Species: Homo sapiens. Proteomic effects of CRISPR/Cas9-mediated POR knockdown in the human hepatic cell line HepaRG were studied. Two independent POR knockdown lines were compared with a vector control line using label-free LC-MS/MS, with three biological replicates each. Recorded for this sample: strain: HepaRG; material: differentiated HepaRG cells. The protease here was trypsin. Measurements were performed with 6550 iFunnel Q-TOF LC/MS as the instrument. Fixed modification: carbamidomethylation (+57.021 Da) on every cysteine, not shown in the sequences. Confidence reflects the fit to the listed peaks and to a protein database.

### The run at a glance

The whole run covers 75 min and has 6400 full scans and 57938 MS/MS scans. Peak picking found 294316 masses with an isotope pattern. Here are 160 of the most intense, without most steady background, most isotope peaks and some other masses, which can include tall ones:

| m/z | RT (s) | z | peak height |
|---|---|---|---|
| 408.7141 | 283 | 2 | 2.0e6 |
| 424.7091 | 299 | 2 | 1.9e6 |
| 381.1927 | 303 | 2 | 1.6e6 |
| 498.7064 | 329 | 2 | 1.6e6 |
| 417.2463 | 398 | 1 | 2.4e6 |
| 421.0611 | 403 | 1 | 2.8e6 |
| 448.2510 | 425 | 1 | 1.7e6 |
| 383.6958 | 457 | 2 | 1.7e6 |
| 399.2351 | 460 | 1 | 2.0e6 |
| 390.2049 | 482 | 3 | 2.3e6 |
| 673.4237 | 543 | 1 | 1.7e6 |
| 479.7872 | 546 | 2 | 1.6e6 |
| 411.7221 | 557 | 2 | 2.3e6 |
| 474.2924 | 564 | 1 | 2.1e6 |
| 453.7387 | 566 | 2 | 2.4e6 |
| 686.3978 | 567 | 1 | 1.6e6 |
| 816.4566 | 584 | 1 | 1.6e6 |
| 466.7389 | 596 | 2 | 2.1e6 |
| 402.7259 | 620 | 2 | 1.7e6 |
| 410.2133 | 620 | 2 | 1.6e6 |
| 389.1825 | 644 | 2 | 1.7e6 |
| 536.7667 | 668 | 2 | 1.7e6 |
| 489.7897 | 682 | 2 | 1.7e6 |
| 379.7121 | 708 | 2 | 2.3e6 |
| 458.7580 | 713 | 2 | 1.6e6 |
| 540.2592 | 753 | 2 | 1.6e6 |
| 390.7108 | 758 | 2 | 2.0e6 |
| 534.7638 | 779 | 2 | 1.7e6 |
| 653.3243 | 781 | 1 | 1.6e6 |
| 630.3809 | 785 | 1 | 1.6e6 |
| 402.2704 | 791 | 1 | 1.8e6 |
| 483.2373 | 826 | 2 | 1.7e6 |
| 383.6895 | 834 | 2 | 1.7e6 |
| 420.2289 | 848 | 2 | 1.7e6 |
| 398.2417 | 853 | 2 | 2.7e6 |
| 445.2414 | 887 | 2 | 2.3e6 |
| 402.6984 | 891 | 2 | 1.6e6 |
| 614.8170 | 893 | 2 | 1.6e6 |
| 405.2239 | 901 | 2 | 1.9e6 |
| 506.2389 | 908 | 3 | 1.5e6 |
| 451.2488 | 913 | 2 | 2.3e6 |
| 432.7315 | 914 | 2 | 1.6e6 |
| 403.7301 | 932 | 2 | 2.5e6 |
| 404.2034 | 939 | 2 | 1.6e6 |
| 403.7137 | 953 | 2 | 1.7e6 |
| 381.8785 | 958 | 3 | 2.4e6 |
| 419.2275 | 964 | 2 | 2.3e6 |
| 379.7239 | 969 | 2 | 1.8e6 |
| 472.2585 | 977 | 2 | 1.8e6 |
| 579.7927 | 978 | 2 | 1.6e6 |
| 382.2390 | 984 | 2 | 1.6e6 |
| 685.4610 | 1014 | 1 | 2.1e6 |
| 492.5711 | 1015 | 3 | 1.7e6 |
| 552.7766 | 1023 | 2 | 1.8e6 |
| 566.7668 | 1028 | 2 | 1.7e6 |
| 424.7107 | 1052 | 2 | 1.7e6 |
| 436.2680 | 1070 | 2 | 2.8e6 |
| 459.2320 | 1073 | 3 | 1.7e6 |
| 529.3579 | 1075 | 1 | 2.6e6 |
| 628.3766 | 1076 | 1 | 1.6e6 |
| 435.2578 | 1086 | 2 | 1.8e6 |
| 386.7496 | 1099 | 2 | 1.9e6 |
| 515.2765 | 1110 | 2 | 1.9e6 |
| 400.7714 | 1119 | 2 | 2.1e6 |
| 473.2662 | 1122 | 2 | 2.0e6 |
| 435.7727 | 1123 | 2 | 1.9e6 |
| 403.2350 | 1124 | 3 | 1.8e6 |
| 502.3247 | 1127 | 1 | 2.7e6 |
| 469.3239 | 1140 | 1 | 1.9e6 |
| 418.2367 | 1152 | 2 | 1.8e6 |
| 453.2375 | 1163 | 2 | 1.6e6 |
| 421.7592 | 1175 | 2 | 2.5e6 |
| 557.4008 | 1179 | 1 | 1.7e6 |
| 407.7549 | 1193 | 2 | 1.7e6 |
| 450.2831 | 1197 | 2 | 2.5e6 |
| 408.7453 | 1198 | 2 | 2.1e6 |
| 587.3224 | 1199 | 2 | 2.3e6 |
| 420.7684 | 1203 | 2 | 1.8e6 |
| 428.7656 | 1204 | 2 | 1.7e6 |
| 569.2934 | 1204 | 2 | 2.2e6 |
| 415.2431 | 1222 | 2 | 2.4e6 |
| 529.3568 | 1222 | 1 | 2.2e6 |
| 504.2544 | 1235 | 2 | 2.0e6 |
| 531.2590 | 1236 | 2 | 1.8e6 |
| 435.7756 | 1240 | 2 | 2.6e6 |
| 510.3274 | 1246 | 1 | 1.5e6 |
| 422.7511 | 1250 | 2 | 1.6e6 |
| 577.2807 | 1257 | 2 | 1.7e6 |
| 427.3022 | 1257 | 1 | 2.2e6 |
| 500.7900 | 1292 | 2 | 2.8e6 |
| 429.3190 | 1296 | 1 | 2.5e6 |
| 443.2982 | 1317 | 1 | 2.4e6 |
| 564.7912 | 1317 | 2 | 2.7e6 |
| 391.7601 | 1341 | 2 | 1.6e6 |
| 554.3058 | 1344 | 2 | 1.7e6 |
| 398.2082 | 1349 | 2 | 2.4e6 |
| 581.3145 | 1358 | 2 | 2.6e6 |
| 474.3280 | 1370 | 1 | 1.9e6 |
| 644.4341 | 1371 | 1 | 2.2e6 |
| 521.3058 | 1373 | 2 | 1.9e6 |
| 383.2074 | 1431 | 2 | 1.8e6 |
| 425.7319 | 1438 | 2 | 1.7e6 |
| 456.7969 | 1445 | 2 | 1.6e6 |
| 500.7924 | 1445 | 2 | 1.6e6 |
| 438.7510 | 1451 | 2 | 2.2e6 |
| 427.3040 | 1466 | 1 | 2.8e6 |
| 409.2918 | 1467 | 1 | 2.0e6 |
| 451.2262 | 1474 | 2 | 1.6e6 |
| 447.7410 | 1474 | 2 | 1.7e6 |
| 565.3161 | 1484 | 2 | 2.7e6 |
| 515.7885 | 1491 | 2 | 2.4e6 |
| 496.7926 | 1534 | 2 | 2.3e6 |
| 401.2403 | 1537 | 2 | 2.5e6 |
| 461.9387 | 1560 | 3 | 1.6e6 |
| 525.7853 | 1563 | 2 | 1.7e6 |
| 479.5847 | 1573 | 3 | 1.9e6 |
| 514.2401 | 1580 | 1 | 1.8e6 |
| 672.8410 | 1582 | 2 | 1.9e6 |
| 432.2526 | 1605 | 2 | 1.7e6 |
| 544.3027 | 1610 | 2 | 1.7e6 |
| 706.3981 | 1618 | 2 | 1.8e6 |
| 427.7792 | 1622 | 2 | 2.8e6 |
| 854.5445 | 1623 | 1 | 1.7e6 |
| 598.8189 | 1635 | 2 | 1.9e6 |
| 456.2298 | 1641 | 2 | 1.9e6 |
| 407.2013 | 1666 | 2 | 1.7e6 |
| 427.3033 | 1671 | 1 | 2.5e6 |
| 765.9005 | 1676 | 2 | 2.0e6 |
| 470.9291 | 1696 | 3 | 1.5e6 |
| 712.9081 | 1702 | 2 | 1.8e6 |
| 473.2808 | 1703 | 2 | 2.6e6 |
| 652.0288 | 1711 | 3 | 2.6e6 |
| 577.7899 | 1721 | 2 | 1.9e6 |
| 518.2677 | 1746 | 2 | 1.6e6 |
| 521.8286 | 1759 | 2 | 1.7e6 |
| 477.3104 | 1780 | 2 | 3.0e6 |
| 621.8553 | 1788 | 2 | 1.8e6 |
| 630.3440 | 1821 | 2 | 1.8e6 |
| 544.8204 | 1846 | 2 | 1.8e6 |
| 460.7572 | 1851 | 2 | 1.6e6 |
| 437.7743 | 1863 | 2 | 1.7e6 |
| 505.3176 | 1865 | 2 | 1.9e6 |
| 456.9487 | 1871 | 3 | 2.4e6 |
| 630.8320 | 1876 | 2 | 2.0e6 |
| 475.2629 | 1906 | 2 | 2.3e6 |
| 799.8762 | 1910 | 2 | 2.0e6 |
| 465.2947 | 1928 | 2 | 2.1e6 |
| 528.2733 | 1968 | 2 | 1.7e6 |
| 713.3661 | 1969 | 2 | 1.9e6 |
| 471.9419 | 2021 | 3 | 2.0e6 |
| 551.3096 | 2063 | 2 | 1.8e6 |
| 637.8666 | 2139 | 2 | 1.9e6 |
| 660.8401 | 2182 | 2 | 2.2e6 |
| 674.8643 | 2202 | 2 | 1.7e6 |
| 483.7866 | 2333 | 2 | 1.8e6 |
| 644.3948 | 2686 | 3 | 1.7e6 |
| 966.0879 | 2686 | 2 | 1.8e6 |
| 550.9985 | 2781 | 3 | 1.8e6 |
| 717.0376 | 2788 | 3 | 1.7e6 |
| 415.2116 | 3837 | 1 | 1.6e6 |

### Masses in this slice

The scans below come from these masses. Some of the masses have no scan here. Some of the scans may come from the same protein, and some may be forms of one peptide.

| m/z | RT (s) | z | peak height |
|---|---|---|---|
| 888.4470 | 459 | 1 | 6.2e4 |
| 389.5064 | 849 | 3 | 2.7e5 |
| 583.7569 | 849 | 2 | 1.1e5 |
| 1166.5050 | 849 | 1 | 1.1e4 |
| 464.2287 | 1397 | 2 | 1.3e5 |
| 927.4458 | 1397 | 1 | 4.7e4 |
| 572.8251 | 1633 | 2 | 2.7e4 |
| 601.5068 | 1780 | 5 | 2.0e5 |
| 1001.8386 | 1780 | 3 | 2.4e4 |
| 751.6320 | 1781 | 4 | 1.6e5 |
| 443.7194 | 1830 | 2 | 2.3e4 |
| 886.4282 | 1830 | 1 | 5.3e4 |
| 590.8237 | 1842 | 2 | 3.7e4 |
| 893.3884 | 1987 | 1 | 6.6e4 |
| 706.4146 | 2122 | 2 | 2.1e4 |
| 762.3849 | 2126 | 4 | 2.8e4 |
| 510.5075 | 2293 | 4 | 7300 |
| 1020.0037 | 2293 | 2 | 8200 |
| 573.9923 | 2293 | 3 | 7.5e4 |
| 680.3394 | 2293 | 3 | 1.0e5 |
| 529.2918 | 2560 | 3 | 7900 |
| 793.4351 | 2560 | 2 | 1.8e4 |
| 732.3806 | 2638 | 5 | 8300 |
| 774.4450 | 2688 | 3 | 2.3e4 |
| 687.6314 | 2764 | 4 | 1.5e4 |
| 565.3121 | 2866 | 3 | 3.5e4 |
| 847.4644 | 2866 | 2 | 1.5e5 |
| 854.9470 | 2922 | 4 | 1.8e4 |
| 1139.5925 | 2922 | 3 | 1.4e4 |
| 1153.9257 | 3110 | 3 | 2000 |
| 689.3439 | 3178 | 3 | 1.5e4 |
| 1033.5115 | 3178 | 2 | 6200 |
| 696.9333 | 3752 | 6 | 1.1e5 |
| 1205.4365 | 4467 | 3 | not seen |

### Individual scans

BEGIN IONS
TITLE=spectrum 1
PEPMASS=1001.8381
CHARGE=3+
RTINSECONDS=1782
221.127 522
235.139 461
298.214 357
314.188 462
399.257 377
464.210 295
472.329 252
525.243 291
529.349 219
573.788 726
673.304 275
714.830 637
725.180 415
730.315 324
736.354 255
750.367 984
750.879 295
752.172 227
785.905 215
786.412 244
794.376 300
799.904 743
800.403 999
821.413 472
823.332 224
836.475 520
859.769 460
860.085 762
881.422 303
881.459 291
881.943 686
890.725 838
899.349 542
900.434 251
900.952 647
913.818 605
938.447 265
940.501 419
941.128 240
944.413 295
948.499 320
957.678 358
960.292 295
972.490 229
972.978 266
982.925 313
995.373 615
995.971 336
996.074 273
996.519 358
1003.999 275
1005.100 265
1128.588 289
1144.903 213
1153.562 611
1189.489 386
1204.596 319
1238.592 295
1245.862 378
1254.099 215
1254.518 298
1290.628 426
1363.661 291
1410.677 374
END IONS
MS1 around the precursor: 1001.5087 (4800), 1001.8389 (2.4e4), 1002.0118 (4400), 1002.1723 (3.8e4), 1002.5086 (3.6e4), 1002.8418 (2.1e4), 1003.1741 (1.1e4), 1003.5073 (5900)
Interpreted peaks: {"b3": 298.214, "y4": 472.329, "y5": 529.349, "b14++": 750.367, "b15++": 799.904, "b15++ iso1": 800.403, "y14++": 821.413, "b16++": 881.422, "y16++": 900.434, "b17++": 938.447, "y9-H2O": 996.519, "y10": 1128.588, "b11": 1204.596}
Rank 1: LAIEAGFHHIDSAHVYNNEEQVGLAIR
Assignment confidence: very likely
Protein: Aldo-keto reductase family 1 member C2 (AKR1C2, P52895)

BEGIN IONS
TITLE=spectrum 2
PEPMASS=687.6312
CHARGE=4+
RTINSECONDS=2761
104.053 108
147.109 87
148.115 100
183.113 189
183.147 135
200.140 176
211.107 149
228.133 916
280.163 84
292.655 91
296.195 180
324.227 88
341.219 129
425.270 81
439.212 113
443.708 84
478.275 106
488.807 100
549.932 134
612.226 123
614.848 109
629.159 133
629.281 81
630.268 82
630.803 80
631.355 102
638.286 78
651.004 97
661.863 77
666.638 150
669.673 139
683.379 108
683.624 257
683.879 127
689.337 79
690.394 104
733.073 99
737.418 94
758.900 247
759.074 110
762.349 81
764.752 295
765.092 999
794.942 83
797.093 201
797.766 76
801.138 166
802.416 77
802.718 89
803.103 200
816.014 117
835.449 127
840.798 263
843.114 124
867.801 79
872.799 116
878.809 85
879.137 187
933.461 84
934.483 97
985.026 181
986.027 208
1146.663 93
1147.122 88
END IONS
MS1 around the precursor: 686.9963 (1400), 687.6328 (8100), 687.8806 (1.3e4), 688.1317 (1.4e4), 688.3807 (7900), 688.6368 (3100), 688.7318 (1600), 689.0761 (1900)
Interpreted peaks: {"Imm-M": 104.053, "a2": 200.140, "b2-NH3": 211.107, "b2": 228.133, "int PLI": 324.227, "b3": 341.219, "b4-NH3": 439.212, "precursor-NH3++++": 683.379, "precursor-NH3++++ iso1": 683.624, "precursor-NH3++++ iso2": 683.879, "y6": 690.394, "y13++": 758.900, "y20+++": 764.752, "y7-NH3": 802.416, "y21+++": 803.103, "y22+++": 840.798, "b23+++": 867.801, "y23+++": 878.809, "y23+++ iso1": 879.137, "y8": 933.461, "y16++": 934.483, "y17++": 985.026}
Rank 1: LNLDPLITHTLNLDKINEAVELMK
Assignment confidence: very likely
Protein: Alcohol dehydrogenase 6 (ADH6, P28332)

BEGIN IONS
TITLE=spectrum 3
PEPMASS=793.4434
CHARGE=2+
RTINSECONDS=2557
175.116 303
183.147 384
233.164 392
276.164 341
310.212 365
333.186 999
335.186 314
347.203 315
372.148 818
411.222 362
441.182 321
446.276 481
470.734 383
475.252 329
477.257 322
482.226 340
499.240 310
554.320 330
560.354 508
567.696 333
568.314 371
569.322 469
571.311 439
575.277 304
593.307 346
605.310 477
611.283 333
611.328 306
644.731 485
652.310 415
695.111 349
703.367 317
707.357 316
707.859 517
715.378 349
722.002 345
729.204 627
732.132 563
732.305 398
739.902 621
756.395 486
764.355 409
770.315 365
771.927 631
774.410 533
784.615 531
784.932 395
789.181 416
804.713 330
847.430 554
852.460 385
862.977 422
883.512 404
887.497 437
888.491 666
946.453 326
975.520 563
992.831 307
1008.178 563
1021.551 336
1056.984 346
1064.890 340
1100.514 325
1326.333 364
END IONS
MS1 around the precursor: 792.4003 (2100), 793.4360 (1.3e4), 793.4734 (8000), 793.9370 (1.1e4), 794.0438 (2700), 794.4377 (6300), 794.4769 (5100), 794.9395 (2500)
Interpreted peaks: {"y1": 175.116, "y2": 276.164, "b3-H2O": 310.212, "y3": 347.203, "y7": 703.367, "y8-H2O": 756.395, "y8": 774.410, "precursor-NH3++": 784.932, "b8": 883.512, "y9": 887.497}
Rank 1: LTLEELLAVEAGATR
Assignment confidence: very likely
Protein: U8 snoRNA-decapping enzyme (NUDT16, Q96DE0)

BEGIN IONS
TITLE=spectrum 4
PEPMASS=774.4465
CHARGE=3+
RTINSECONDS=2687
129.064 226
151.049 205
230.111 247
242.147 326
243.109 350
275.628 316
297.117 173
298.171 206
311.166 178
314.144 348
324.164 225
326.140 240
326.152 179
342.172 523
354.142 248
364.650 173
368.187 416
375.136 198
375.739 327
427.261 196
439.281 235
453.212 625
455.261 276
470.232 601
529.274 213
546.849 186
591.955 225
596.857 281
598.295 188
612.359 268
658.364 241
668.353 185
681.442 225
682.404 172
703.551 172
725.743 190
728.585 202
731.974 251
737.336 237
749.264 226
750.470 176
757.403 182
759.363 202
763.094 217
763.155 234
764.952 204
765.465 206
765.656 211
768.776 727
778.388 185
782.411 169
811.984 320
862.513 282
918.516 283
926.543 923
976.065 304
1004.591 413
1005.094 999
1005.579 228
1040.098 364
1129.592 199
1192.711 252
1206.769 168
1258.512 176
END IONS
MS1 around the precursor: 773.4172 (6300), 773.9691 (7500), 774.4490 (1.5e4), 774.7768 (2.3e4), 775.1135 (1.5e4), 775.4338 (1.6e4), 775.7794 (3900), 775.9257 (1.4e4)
Interpreted peaks: {"b2": 129.064, "b3": 243.109, "b4-NH3": 297.117, "b4": 314.144, "int NAGV": 342.172, "b5-NH3": 354.142, "y8++": 439.281, "b6-NH3": 453.212, "b6": 470.232, "y11++": 596.857, "b7": 598.295, "precursor-NH3+++": 768.776, "y15++": 811.984, "y16++": 862.513, "y17++": 926.543, "y18++": 976.065, "y19++": 1004.591, "y20++": 1040.098, "b12": 1129.592, "y11": 1192.711}
Rank 1: GANAGVQTFLGIPFAKPPLGPLR
Assignment confidence: very likely
Protein: Cocaine esterase (CES2, O00748)

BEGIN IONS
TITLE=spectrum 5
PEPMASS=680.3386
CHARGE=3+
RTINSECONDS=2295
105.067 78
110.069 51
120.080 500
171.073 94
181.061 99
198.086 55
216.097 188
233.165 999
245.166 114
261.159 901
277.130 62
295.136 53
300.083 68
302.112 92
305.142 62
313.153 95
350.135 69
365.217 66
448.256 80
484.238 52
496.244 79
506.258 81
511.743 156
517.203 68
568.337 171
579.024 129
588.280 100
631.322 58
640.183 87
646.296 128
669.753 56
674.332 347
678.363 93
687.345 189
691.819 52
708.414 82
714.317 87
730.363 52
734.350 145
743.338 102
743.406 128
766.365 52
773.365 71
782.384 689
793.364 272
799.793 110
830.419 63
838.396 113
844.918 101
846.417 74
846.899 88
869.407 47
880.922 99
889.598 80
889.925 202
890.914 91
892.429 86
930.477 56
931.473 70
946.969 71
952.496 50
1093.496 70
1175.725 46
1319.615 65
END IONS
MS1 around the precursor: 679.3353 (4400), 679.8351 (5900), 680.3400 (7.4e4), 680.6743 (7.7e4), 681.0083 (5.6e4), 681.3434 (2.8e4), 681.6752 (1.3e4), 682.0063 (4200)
Interpreted peaks: {"Imm-H": 110.069, "Imm-F": 120.080, "int SQ-H2O": 198.086, "int SQ": 216.097, "a2": 233.165, "b2": 261.159, "y6": 646.296, "precursor-H2O+++": 674.332, "y14-H2O++": 773.365, "y14++": 782.384, "y7": 793.364, "b7-H2O": 830.419, "b15++": 844.918, "y15++": 846.417, "y16-H2O++": 880.922, "y16++": 889.925, "y8": 892.429, "b8-NH3": 930.477, "y12": 1319.615}
Rank 1: FLSQPFQVAEVFTGHM[+15.9949]GK
Assignment confidence: near certain
Protein: ATP synthase F(1) complex subunit beta, mitochondrial (ATP5F1B, P06576)

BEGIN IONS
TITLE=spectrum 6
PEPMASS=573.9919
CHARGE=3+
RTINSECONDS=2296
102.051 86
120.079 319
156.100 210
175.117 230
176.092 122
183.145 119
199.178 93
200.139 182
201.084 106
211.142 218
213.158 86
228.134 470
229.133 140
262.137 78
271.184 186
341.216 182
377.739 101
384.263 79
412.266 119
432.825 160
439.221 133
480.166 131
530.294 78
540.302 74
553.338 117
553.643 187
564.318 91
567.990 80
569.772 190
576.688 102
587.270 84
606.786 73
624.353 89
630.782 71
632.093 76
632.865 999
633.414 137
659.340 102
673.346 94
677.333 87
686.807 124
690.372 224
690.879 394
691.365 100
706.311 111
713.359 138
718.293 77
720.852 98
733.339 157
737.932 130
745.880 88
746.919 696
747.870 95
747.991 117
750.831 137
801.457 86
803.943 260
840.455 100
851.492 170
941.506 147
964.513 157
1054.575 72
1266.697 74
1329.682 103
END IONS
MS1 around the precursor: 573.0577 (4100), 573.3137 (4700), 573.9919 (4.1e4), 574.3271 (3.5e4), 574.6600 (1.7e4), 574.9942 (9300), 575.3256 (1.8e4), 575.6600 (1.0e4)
Interpreted peaks: {"a2": 200.139, "b2": 228.134, "y2": 262.137, "b3": 341.216, "b4-NH3": 439.221, "precursor-H2O+++": 567.990, "y11-NH3++": 624.353, "y11++": 632.865, "y12++": 690.372, "y13++": 746.919, "y14++": 803.943, "y7": 840.455, "y8": 941.506, "y9": 1054.575}
Rank 1: LNLDPLITHTLNLDK
Assignment confidence: near certain
Protein: Alcohol dehydrogenase 6 (ADH6, P28332)

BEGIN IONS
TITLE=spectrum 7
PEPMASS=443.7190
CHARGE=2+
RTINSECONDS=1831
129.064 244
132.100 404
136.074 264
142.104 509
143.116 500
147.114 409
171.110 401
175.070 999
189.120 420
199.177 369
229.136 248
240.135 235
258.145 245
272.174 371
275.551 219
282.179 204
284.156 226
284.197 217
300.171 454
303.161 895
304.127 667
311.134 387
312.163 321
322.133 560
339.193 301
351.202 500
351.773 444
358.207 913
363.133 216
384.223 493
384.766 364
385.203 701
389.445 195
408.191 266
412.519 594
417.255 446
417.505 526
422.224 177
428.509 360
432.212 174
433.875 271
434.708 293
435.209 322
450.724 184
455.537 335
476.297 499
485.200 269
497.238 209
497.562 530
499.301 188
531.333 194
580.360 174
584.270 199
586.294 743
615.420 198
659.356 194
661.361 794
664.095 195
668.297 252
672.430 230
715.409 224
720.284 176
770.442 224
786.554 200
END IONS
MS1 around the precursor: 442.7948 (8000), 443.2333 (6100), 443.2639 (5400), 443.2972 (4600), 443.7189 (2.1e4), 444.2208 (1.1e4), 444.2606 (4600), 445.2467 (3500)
Interpreted peaks: {"y1": 132.100, "Imm-Y": 136.074, "y2-H2O": 171.110, "b2": 175.070, "y2": 189.120, "y3": 303.161, "b3-H2O": 304.127, "b3": 322.133, "y4-NH3": 385.203, "precursor-H2O++": 434.708, "precursor-H2O++ iso1": 435.209, "b4": 485.200, "b5": 584.270}
Rank 1: SSFYVNGL
Assignment confidence: near certain
Protein: Profilin-1 (PFN1, P07737)

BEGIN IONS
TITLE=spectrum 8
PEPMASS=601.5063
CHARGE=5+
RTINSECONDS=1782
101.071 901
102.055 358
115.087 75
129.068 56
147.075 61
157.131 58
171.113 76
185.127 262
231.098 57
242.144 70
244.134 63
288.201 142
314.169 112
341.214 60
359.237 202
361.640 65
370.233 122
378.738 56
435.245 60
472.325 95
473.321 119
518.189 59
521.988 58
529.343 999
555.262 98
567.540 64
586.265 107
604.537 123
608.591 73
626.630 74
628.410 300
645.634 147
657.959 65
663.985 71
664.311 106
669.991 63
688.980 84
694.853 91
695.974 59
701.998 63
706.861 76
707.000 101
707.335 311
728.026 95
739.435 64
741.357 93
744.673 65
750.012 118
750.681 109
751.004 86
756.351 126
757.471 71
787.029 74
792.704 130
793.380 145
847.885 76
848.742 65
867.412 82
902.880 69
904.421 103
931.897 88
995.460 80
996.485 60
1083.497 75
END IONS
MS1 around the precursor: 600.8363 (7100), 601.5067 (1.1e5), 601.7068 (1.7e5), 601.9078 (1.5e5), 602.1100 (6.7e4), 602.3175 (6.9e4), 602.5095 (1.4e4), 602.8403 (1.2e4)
Interpreted peaks: {"Imm-Q": 101.071, "Imm-E": 102.055, "a2": 157.131, "b2": 185.127, "y2": 288.201, "int AIE": 314.169, "int VGLA": 341.214, "y3": 359.237, "y7++": 378.738, "y4": 472.325, "y5": 529.343, "y6": 628.410, "b18+++": 663.985, "b19+++": 707.000, "y7-NH3": 739.435, "b14-H2O++": 741.357, "b20+++": 750.012, "b21+++": 792.704}
Rank 1: LAIEAGFHHIDSAHVYNNEEQVGLAIR
Assignment confidence: very likely
Protein: Aldo-keto reductase family 1 member C2 (AKR1C2, P52895)

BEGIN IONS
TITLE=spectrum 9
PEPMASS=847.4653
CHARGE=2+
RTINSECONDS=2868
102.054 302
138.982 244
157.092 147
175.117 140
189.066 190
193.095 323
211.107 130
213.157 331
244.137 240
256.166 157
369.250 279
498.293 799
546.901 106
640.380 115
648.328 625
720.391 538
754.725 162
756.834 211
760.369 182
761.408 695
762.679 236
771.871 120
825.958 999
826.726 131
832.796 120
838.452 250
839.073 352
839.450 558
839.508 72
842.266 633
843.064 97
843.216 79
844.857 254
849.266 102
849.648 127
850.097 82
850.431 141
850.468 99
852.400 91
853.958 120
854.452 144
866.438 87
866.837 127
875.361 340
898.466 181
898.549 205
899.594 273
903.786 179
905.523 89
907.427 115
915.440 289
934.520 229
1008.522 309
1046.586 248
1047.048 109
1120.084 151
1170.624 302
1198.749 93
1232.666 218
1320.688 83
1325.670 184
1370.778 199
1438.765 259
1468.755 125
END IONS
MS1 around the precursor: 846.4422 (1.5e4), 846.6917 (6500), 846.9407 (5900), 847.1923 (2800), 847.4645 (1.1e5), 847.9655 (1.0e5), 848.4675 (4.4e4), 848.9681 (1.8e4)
Interpreted peaks: {"Imm-E": 102.054, "y1": 175.117, "b2": 256.166, "b3": 369.250, "b4": 498.293, "y6": 648.328, "y7": 761.408, "precursor-H2O++": 838.452, "y8": 898.466, "y9-H2O": 1008.522, "b9": 1046.586, "b11": 1232.666, "y12": 1325.670, "y13": 1438.765}
Rank 1: [+43.0058]-LVLEVAQHLGESTVR
Assignment confidence: very likely
Protein: ATP synthase F(1) complex subunit beta, mitochondrial (ATP5F1B, P06576)

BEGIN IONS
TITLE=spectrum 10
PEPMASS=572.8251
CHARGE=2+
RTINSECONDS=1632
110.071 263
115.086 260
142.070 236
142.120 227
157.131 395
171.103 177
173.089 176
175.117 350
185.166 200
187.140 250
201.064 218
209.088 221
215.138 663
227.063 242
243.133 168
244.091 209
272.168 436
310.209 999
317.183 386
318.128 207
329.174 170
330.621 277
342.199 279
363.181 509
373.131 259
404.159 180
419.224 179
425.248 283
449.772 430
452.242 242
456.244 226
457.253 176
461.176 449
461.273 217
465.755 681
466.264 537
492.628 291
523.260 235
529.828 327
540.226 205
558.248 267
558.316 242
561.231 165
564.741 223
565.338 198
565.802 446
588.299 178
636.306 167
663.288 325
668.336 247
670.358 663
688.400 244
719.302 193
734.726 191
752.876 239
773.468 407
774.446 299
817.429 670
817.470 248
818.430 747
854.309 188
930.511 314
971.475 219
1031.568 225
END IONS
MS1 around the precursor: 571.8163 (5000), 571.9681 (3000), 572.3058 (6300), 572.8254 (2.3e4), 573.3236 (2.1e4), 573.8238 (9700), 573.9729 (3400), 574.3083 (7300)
Interpreted peaks: {"y1": 175.117, "a2": 187.140, "b2": 215.138, "y2": 272.168, "b3-H2O": 310.209, "y4": 457.253, "int TLFV": 461.273, "y8++": 465.755, "y6": 670.358, "b6": 688.400, "y7": 817.429, "y8": 930.511, "y9": 1031.568}
Rank 1: LTLFVNGQPR
Assignment confidence: near certain
Protein: Protein TFG (TFG, Q92734)

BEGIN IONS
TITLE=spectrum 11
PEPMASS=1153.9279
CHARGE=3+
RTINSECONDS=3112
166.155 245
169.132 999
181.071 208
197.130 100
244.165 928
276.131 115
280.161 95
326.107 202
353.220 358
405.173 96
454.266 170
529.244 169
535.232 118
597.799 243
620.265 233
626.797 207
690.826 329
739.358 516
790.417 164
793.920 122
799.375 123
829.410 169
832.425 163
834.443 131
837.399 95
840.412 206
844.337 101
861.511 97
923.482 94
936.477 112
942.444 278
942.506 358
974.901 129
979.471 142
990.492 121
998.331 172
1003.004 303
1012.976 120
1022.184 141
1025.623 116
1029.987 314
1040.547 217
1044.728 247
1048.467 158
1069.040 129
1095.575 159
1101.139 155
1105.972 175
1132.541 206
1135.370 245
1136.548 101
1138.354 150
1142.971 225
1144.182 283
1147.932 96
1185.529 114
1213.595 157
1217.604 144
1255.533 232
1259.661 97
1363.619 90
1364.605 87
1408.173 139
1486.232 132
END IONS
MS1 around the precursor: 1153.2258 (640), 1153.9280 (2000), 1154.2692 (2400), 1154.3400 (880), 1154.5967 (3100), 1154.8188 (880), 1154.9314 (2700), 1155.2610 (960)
Interpreted peaks: {"b1": 181.071, "y2": 244.165, "int PSIVG": 454.266, "b4": 535.232, "b11++": 626.797, "b12++": 690.826, "b13++": 739.358, "y14++": 793.920, "b7": 832.425, "y17++": 942.506, "b9": 990.492, "y19++": 1040.547, "y20-H2O++": 1095.575, "precursor-H2O+++": 1147.932, "b12-NH3": 1363.619}
Rank 1: [+43.0058]-HPQELLASADFQPVPSIVGVNNNEFGWLIPK
Assignment confidence: toss-up
Protein: Cocaine esterase (CES2, O00748), if the peptide is right

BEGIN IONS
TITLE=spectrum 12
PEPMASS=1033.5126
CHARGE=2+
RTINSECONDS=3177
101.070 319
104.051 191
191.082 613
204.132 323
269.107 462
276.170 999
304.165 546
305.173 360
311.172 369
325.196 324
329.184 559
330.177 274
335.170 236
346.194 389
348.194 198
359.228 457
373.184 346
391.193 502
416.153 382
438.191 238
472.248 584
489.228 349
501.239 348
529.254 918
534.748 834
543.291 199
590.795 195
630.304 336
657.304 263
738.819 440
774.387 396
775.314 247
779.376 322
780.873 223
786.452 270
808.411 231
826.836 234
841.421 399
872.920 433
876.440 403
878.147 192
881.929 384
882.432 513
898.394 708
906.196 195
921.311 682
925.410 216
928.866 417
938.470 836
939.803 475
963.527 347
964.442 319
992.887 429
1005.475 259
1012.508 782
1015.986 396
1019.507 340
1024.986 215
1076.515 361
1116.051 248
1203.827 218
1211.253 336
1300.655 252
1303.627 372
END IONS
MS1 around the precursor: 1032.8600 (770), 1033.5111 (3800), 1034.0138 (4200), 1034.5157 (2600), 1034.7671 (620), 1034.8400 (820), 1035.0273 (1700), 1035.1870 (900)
Interpreted peaks: {"Imm-Q": 101.070, "Imm-M": 104.051, "b1": 191.082, "y2": 204.132, "a2": 276.170, "b2": 304.165, "y3": 335.170, "b3-H2O": 373.184, "b3": 391.193, "b4-H2O": 501.239, "y5": 529.254, "int PFQVA": 543.291, "y6": 630.304, "y14++": 774.387, "y16-H2O++": 872.920, "y8": 876.440, "y16++": 881.929, "y16++ iso1": 882.432, "y17++": 938.470, "y9": 1005.475, "precursor-NH3++": 1024.986, "y10": 1076.515, "y12": 1303.627}
Rank 1: [+43.0058]-FLSQPFQVAEVFTGHMGK
Assignment confidence: very likely
Protein: ATP synthase F(1) complex subunit beta, mitochondrial (ATP5F1B, P06576)

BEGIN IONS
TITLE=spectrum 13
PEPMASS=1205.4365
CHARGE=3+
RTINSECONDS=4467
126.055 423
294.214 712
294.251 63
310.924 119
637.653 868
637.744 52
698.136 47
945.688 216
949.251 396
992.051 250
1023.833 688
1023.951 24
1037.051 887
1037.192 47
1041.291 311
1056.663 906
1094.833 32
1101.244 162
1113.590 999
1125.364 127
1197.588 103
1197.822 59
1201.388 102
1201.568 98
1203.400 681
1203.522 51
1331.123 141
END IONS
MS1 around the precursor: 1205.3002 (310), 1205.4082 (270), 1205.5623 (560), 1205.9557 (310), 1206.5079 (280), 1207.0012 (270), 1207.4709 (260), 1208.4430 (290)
Interpreted peaks: no assignments
Rank 1: unidentified

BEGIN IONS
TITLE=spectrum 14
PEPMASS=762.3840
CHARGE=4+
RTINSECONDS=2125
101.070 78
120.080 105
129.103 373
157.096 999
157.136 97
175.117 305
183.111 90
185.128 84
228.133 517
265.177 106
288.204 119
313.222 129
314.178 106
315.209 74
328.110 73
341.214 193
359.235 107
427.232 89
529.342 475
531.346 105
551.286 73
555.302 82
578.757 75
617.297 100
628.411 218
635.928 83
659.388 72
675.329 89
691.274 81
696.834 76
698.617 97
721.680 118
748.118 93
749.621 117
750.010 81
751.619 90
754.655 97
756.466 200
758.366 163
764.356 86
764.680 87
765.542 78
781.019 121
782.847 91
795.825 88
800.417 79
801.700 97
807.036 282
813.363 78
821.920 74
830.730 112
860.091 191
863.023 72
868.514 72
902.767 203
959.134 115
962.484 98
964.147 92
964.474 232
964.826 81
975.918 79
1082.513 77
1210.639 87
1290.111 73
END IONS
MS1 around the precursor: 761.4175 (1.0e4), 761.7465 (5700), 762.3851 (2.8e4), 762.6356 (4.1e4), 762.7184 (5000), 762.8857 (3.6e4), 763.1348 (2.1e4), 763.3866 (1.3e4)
Interpreted peaks: {"Imm-Q": 101.070, "Imm-F": 120.080, "a1": 129.103, "b1": 157.096, "y1": 175.117, "int AI": 185.128, "b2": 228.133, "y5++": 265.177, "y2": 288.204, "a3": 313.222, "b3": 341.214, "y3": 359.235, "y5": 529.342, "y6": 628.411, "y7": 756.466, "b20+++": 764.356, "b21+++": 807.036, "y24+++": 902.767, "y26+++": 964.147, "y26+++ iso1": 964.474}
Rank 1: [+43.0058]-LAIEAGFHHIDSAHVYNNEEQVGLAIR
Assignment confidence: toss-up
Protein: Aldo-keto reductase family 1 member C2 (AKR1C2, P52895), if the peptide is right

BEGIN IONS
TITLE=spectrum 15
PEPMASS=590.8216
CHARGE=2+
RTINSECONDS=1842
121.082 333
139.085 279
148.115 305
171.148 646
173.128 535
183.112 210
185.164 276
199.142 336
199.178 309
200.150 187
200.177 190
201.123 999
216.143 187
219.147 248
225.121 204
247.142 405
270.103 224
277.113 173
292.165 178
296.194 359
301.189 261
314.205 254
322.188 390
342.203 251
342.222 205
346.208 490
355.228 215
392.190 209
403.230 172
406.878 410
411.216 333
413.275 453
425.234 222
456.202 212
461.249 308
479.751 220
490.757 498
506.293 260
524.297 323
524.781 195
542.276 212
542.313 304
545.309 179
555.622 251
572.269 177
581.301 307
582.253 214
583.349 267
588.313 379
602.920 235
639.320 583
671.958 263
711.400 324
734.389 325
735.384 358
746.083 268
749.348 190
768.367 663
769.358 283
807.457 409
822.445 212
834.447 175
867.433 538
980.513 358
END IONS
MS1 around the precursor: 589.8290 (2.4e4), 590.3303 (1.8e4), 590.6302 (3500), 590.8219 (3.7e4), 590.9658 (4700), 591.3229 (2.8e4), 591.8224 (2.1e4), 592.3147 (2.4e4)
Interpreted peaks: {"a2": 173.128, "b2-H2O": 183.112, "b2": 201.123, "b3-H2O": 296.194, "b3": 314.205, "y2": 322.188, "int IVE": 342.203, "b4": 413.275, "y8++": 490.757, "y4": 542.276, "b5": 542.313, "y5": 639.320, "y6": 768.367, "y7": 867.433, "y8": 980.513}
Rank 1: ISIVEPGYFR
Assignment confidence: near certain
Protein: 17-beta-hydroxysteroid dehydrogenase type 6 (HSD17B6, O14756)

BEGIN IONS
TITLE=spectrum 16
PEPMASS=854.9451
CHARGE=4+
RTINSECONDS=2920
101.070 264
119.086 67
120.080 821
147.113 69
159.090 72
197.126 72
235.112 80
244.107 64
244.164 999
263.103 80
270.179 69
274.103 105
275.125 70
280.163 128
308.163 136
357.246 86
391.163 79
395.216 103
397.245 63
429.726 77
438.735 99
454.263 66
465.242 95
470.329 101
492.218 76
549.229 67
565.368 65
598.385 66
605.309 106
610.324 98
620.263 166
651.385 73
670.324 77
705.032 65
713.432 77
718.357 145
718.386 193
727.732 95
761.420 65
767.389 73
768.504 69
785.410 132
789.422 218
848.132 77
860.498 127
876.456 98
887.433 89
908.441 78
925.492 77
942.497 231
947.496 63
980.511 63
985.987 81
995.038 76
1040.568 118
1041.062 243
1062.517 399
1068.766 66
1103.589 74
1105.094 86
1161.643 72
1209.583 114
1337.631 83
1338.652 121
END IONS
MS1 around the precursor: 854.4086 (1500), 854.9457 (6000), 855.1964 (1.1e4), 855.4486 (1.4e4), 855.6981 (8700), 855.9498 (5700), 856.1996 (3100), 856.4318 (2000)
Interpreted peaks: {"Imm-Q": 101.070, "Imm-F": 120.080, "y1": 147.113, "Imm-W": 159.090, "int PV": 197.126, "int GW": 244.107, "y2": 244.164, "int DF": 263.103, "int IVG": 270.179, "int SAD": 274.103, "y3": 357.246, "int DFQ": 391.163, "b7++": 395.216, "int VPSI": 397.245, "b8-H2O++": 429.726, "b8++": 438.735, "int PSIVG": 454.263, "b9-H2O++": 465.242, "y4": 470.329, "b4": 492.218, "b5": 605.309, "y6": 713.432, "b6": 718.386, "b14++": 767.389, "y14-NH3++": 785.410, "b7": 789.422, "y7": 860.498, "b8": 876.456, "y17++": 942.497, "b9": 947.496, "y19++": 1040.568, "y19++ iso1": 1041.062, "b10": 1062.517, "y9": 1103.589, "b11": 1209.583, "b12": 1337.631}
Rank 1: HPQELLASADFQPVPSIVGVNNNEFGWLIPK
Assignment confidence: near certain
Protein: Cocaine esterase (CES2, O00748)

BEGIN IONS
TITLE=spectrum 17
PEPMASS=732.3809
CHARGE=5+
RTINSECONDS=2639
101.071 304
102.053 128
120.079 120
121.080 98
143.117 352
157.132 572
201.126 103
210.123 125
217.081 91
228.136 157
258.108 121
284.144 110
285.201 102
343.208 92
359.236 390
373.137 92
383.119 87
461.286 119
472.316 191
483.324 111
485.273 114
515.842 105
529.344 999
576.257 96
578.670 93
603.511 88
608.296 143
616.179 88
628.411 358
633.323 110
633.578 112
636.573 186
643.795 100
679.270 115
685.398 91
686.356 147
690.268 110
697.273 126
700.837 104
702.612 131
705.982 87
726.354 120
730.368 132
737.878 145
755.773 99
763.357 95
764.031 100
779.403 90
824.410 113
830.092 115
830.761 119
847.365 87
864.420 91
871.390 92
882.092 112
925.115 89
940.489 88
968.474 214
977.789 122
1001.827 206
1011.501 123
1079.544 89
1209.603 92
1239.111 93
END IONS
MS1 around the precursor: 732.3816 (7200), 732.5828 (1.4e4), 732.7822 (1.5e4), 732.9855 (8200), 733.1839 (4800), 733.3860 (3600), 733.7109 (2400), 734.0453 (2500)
Interpreted peaks: {"Imm-Q": 101.071, "Imm-E": 102.053, "Imm-F": 120.079, "b2-H2O": 210.123, "b2": 228.136, "y3": 359.236, "y4": 472.316, "y5": 529.344, "y6": 628.411, "b24+++": 882.092, "b25+++": 925.115, "y27+++": 1001.827}
Rank 1: [+43.0058]-ALEAVKLAIEAGFHHIDSAHVYNNEEQVGLAIR
Assignment confidence: long shot
Other contenders: ALEAVK[+43.0058]LAIEAGFHHIDSAHVYNNEEQVGLAIR (long shot)
These differ only in where the modification sits.
Protein: Aldo-keto reductase family 1 member C2 (AKR1C2, P52895), if the peptide is right

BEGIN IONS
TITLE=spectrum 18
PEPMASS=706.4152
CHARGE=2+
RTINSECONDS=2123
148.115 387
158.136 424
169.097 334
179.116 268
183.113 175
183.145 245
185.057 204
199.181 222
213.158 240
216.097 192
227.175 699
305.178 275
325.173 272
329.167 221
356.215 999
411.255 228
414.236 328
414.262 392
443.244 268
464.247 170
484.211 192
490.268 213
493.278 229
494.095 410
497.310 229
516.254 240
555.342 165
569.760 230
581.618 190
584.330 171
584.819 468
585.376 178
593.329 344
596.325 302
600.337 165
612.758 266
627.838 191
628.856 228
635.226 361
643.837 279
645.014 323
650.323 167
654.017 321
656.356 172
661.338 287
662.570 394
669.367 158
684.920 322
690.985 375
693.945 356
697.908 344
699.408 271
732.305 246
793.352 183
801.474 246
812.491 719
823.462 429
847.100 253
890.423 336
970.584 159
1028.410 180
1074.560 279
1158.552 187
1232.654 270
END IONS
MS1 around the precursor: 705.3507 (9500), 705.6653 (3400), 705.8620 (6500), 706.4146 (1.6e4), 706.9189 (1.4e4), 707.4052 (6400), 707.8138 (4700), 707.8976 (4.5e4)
Interpreted peaks: {"a2": 199.181, "b2": 227.175, "b3": 356.215, "y4": 414.262, "y10-H2O++": 584.330, "y10-NH3++": 584.819, "y10++": 593.329, "b5": 600.337, "precursor-NH3++": 697.908, "y6": 699.408, "y7": 812.491}
Rank 1: LLEMILNK[+43.0058]PGLK
Assignment confidence: long shot
Other contenders: LLEMILNKPGLK[+43.0058] (long shot)
These differ only in where the modification sits.
Protein: Aldo-keto reductase family 1 member C2 (AKR1C2, P52895), if the peptide is right

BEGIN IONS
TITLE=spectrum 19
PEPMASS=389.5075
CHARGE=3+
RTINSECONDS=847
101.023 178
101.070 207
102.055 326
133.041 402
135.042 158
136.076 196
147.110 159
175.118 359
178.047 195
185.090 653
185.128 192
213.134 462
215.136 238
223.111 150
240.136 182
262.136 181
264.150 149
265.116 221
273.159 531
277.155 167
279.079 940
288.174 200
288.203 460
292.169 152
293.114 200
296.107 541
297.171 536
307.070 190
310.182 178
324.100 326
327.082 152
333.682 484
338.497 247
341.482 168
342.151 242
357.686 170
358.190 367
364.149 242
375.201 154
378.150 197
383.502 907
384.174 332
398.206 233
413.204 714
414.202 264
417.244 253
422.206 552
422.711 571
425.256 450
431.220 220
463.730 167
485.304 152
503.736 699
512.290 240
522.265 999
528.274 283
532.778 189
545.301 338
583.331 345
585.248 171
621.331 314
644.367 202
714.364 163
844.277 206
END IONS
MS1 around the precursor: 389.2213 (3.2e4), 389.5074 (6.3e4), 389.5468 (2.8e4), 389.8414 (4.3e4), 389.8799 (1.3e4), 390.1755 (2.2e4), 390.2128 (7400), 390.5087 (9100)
Interpreted peaks: {"Imm-E": 102.055, "a1": 133.041, "Imm-Y": 136.076, "y1": 175.118, "y3++": 213.134, "y2": 288.203, "y5++": 292.169, "a2": 296.107, "b2": 324.100, "y6++": 357.686, "precursor-H2O+++": 383.502, "y7-H2O++": 413.204, "y7++": 422.206, "y7++ iso1": 422.711, "y3": 425.256, "y8++": 503.736, "y4": 512.290, "y5": 583.331, "y6": 714.364}
Rank 1: CYEMASHLR
Assignment confidence: near certain
Protein: Profilin-1 (PFN1, P07737)

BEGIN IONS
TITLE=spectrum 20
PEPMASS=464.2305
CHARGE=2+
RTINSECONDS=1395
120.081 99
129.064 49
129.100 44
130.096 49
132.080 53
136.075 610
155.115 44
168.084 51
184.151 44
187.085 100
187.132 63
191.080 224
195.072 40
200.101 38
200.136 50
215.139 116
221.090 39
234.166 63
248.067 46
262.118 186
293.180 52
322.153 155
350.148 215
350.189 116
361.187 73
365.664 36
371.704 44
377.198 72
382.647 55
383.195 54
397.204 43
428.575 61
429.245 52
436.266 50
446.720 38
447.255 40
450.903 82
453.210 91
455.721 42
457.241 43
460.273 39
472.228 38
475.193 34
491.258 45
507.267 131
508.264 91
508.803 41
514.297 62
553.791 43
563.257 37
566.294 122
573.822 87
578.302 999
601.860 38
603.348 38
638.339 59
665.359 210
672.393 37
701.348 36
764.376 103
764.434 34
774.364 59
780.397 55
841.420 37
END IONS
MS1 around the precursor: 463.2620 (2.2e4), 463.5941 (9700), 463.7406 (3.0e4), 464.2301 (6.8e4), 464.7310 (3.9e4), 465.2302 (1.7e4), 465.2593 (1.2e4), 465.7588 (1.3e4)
Interpreted peaks: {"Imm-F": 120.081, "Imm-Y": 136.075, "a2": 322.153, "b2": 350.148, "precursor-NH3++": 455.721, "y4": 507.267, "y5": 578.302, "y6": 764.376}
Rank 1: YWANFAR
Assignment confidence: very likely
Protein: Cocaine esterase (CES2, O00748) (or a close relative)

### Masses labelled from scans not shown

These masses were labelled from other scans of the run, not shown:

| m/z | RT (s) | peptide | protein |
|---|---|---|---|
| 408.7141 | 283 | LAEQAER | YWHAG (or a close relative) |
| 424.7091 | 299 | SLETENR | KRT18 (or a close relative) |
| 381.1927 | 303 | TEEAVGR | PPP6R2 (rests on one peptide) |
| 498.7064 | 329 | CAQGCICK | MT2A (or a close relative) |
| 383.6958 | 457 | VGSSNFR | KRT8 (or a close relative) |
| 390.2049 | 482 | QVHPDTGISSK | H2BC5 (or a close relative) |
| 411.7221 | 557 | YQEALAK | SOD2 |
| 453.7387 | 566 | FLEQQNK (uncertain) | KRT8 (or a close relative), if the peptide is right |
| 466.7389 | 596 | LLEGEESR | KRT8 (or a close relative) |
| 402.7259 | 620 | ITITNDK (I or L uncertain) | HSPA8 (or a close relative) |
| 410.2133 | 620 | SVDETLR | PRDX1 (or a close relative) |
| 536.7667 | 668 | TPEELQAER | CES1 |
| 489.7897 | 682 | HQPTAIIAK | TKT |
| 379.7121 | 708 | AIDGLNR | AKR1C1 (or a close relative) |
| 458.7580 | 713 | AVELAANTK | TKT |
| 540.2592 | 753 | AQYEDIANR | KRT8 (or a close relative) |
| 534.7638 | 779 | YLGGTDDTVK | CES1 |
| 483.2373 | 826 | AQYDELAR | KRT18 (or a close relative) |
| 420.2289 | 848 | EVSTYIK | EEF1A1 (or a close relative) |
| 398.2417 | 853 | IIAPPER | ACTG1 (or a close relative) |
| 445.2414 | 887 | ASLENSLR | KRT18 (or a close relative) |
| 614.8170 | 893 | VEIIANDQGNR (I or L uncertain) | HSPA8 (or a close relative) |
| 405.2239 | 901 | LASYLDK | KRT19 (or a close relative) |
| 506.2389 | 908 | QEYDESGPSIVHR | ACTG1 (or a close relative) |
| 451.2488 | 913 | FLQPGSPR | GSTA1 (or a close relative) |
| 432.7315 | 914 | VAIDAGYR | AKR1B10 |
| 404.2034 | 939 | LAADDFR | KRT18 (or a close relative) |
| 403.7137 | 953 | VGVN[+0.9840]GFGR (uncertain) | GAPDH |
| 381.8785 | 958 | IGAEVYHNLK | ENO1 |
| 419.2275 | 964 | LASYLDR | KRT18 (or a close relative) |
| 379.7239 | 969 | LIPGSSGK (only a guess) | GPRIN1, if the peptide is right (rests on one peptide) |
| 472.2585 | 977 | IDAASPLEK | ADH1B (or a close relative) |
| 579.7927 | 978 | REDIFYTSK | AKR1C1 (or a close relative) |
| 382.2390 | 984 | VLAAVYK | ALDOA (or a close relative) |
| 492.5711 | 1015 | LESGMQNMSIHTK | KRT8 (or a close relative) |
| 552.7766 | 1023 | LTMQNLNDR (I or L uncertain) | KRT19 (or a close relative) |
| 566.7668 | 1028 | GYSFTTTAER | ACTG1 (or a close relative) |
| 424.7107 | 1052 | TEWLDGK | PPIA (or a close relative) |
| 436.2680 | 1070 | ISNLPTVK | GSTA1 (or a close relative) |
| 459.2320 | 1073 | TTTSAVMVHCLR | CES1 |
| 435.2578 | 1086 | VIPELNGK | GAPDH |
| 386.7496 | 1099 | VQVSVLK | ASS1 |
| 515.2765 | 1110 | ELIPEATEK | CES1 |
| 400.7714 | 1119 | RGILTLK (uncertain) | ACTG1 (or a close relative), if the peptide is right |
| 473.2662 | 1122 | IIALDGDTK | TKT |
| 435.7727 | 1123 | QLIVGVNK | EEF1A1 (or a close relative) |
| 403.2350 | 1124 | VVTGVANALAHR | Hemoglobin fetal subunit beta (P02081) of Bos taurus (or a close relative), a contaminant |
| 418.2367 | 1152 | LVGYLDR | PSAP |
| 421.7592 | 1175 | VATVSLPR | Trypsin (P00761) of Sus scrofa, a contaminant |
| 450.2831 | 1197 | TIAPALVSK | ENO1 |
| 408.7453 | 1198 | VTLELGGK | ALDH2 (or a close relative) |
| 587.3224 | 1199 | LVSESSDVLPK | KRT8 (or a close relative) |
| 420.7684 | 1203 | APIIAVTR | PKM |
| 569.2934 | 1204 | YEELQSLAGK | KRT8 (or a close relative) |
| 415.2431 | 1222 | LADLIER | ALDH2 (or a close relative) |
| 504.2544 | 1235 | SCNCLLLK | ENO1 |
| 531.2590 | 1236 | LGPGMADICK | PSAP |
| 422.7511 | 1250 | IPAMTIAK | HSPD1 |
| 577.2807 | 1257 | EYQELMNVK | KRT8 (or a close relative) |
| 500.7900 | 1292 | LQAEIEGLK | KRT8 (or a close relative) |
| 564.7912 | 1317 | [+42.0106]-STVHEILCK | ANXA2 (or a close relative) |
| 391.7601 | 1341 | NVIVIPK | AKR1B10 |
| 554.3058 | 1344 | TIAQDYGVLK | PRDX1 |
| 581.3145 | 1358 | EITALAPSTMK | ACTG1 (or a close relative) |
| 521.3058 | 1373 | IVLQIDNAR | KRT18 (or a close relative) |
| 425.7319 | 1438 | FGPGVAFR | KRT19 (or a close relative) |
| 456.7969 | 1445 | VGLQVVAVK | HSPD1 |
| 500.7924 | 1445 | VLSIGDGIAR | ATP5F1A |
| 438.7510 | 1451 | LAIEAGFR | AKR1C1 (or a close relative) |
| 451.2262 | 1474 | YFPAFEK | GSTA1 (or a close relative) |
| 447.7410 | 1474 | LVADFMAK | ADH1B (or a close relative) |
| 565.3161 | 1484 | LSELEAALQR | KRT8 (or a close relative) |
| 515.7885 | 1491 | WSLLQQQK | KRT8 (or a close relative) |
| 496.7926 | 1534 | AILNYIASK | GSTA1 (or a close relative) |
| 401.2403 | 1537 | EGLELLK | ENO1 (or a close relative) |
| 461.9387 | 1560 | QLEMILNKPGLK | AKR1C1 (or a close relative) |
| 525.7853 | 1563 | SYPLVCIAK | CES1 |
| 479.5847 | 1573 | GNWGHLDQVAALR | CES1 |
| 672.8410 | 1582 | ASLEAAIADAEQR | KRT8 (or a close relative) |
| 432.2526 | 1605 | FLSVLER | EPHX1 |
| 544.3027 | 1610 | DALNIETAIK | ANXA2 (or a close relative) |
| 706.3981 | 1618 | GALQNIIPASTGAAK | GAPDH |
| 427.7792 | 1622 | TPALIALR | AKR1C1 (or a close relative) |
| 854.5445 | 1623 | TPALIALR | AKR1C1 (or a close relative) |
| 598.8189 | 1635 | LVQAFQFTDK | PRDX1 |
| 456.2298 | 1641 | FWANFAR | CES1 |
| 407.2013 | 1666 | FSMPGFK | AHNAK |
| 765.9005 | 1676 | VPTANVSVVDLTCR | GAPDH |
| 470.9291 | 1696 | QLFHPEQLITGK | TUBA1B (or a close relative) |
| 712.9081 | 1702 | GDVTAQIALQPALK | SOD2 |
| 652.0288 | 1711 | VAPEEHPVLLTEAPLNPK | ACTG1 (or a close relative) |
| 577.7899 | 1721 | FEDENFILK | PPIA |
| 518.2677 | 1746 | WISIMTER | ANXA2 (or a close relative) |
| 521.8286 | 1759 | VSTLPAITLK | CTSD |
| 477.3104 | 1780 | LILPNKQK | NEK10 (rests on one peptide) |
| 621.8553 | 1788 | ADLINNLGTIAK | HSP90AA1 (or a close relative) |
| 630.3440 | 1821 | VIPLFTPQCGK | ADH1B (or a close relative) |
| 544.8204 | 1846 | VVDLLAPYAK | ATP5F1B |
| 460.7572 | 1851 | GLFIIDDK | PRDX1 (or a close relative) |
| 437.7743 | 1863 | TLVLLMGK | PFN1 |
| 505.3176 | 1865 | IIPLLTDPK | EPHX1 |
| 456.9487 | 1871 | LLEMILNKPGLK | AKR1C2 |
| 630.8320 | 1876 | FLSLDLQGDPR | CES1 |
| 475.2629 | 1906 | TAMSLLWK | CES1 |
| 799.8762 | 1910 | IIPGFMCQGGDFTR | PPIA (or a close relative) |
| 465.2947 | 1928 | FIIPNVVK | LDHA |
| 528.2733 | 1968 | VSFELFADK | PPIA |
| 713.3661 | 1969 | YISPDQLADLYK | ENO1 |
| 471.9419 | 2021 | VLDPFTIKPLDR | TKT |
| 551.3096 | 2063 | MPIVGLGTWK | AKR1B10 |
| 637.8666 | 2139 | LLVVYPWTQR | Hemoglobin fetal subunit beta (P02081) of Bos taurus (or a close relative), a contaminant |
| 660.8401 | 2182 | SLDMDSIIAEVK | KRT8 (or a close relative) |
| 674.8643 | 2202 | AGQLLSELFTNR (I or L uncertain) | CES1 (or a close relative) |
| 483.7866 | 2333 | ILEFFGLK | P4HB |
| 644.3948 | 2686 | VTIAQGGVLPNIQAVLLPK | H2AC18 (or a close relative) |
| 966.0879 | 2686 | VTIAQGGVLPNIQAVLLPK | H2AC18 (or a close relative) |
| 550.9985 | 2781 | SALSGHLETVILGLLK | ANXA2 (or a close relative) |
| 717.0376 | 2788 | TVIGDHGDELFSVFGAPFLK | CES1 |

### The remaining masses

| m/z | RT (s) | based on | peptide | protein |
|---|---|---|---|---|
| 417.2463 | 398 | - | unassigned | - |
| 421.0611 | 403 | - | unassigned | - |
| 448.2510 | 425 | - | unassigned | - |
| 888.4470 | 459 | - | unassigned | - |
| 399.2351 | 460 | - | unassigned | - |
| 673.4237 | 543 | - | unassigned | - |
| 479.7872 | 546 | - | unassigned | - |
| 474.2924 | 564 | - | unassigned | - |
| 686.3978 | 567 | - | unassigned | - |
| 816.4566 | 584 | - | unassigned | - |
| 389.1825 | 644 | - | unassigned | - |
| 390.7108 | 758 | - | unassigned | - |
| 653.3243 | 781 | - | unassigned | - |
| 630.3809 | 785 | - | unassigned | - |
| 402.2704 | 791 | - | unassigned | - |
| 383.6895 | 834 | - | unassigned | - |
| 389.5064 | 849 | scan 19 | CYEMASHLR | PFN1 |
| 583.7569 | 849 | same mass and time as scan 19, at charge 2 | CYEMASHLR | PFN1 |
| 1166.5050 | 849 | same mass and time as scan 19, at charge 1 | CYEMASHLR | PFN1 |
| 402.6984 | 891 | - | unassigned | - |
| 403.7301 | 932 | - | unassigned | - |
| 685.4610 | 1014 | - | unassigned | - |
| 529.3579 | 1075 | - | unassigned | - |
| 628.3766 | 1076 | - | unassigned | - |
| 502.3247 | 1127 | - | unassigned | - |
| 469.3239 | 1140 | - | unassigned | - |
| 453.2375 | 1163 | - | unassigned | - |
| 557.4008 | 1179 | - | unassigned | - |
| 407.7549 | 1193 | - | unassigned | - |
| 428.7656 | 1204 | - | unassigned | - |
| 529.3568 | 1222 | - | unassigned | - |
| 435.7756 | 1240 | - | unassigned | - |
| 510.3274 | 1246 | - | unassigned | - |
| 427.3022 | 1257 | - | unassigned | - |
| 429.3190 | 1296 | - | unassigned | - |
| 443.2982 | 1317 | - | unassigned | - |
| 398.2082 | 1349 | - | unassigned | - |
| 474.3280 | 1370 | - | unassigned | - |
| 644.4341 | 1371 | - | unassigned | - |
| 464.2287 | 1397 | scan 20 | YWANFAR | CES2 (or a close relative) |
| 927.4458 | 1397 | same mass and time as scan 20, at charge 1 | YWANFAR | CES2 (or a close relative) |
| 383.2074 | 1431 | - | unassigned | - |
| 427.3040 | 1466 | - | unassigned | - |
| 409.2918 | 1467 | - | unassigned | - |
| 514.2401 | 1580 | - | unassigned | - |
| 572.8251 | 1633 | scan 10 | LTLFVNGQPR | TFG |
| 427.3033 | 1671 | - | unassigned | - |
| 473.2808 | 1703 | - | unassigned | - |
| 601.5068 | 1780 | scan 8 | LAIEAGFHHIDSAHVYNNEEQVGLAIR | AKR1C2 |
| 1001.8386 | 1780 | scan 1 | LAIEAGFHHIDSAHVYNNEEQVGLAIR | AKR1C2 |
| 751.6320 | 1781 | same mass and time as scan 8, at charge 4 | LAIEAGFHHIDSAHVYNNEEQVGLAIR | AKR1C2 |
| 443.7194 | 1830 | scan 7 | SSFYVNGL | PFN1 |
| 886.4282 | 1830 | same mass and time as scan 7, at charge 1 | SSFYVNGL | PFN1 |
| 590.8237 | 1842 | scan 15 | ISIVEPGYFR | HSD17B6 |
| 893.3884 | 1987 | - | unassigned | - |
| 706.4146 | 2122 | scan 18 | LLEMILNK[+43.0058]PGLK (only a guess) | AKR1C2, if the peptide is right |
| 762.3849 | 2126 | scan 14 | [+43.0058]-LAIEAGFHHIDSAHVYNNEEQVGLAIR (only a guess) | AKR1C2, if the peptide is right |
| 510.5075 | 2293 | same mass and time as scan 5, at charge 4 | FLSQPFQVAEVFTGHM[+15.9949]GK | ATP5F1B |
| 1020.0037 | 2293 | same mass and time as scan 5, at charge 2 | FLSQPFQVAEVFTGHM[+15.9949]GK | ATP5F1B |
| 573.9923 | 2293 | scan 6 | LNLDPLITHTLNLDK | ADH6 |
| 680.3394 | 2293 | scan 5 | FLSQPFQVAEVFTGHM[+15.9949]GK | ATP5F1B |
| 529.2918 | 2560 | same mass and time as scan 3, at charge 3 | LTLEELLAVEAGATR | NUDT16 |
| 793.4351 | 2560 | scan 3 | LTLEELLAVEAGATR | NUDT16 |
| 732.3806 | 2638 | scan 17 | [+43.0058]-ALEAVKLAIEAGFHHIDSAHVYNNEEQVGLAIR (only a guess) | AKR1C2, if the peptide is right |
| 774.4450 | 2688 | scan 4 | GANAGVQTFLGIPFAKPPLGPLR | CES2 |
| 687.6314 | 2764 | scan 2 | LNLDPLITHTLNLDKINEAVELMK | ADH6 |
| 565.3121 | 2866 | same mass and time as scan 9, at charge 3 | [+43.0058]-LVLEVAQHLGESTVR | ATP5F1B |
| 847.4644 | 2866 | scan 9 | [+43.0058]-LVLEVAQHLGESTVR | ATP5F1B |
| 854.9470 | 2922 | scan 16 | HPQELLASADFQPVPSIVGVNNNEFGWLIPK | CES2 |
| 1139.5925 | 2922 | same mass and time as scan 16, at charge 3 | HPQELLASADFQPVPSIVGVNNNEFGWLIPK | CES2 |
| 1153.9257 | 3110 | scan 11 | [+43.0058]-HPQELLASADFQPVPSIVGVNNNEFGWLIPK (only a guess) | CES2, if the peptide is right |
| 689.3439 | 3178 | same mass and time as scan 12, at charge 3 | [+43.0058]-FLSQPFQVAEVFTGHMGK | ATP5F1B |
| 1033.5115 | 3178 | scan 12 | [+43.0058]-FLSQPFQVAEVFTGHMGK | ATP5F1B |
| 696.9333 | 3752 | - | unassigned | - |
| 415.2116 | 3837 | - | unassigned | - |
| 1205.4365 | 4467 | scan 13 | unassigned | - |

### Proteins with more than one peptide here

- Scans 2 and 6: 2 peptides of Alcohol dehydrogenase 6 (ADH6, P28332). These scans cover residues 341-364 of its 368 residues.
- Scans 4, 16 and 20: 3 peptides of Cocaine esterase (CES2, O00748). These scans cover residues 50-72, 322-352 and 490-496 of its 559 residues. 1 of the peptides could also come from a close relative. Scan 11 may belong here too.
- Scans 5, 9 and 12: 2 peptides of ATP synthase F(1) complex subunit beta, mitochondrial (ATP5F1B, P06576). These scans cover residues 95-109 and 463-480 of its 529 residues.
- Scans 7 and 19: 2 peptides of Profilin-1 (PFN1, P07737). These scans cover residues 57-64 and 128-136 of its 140 residues.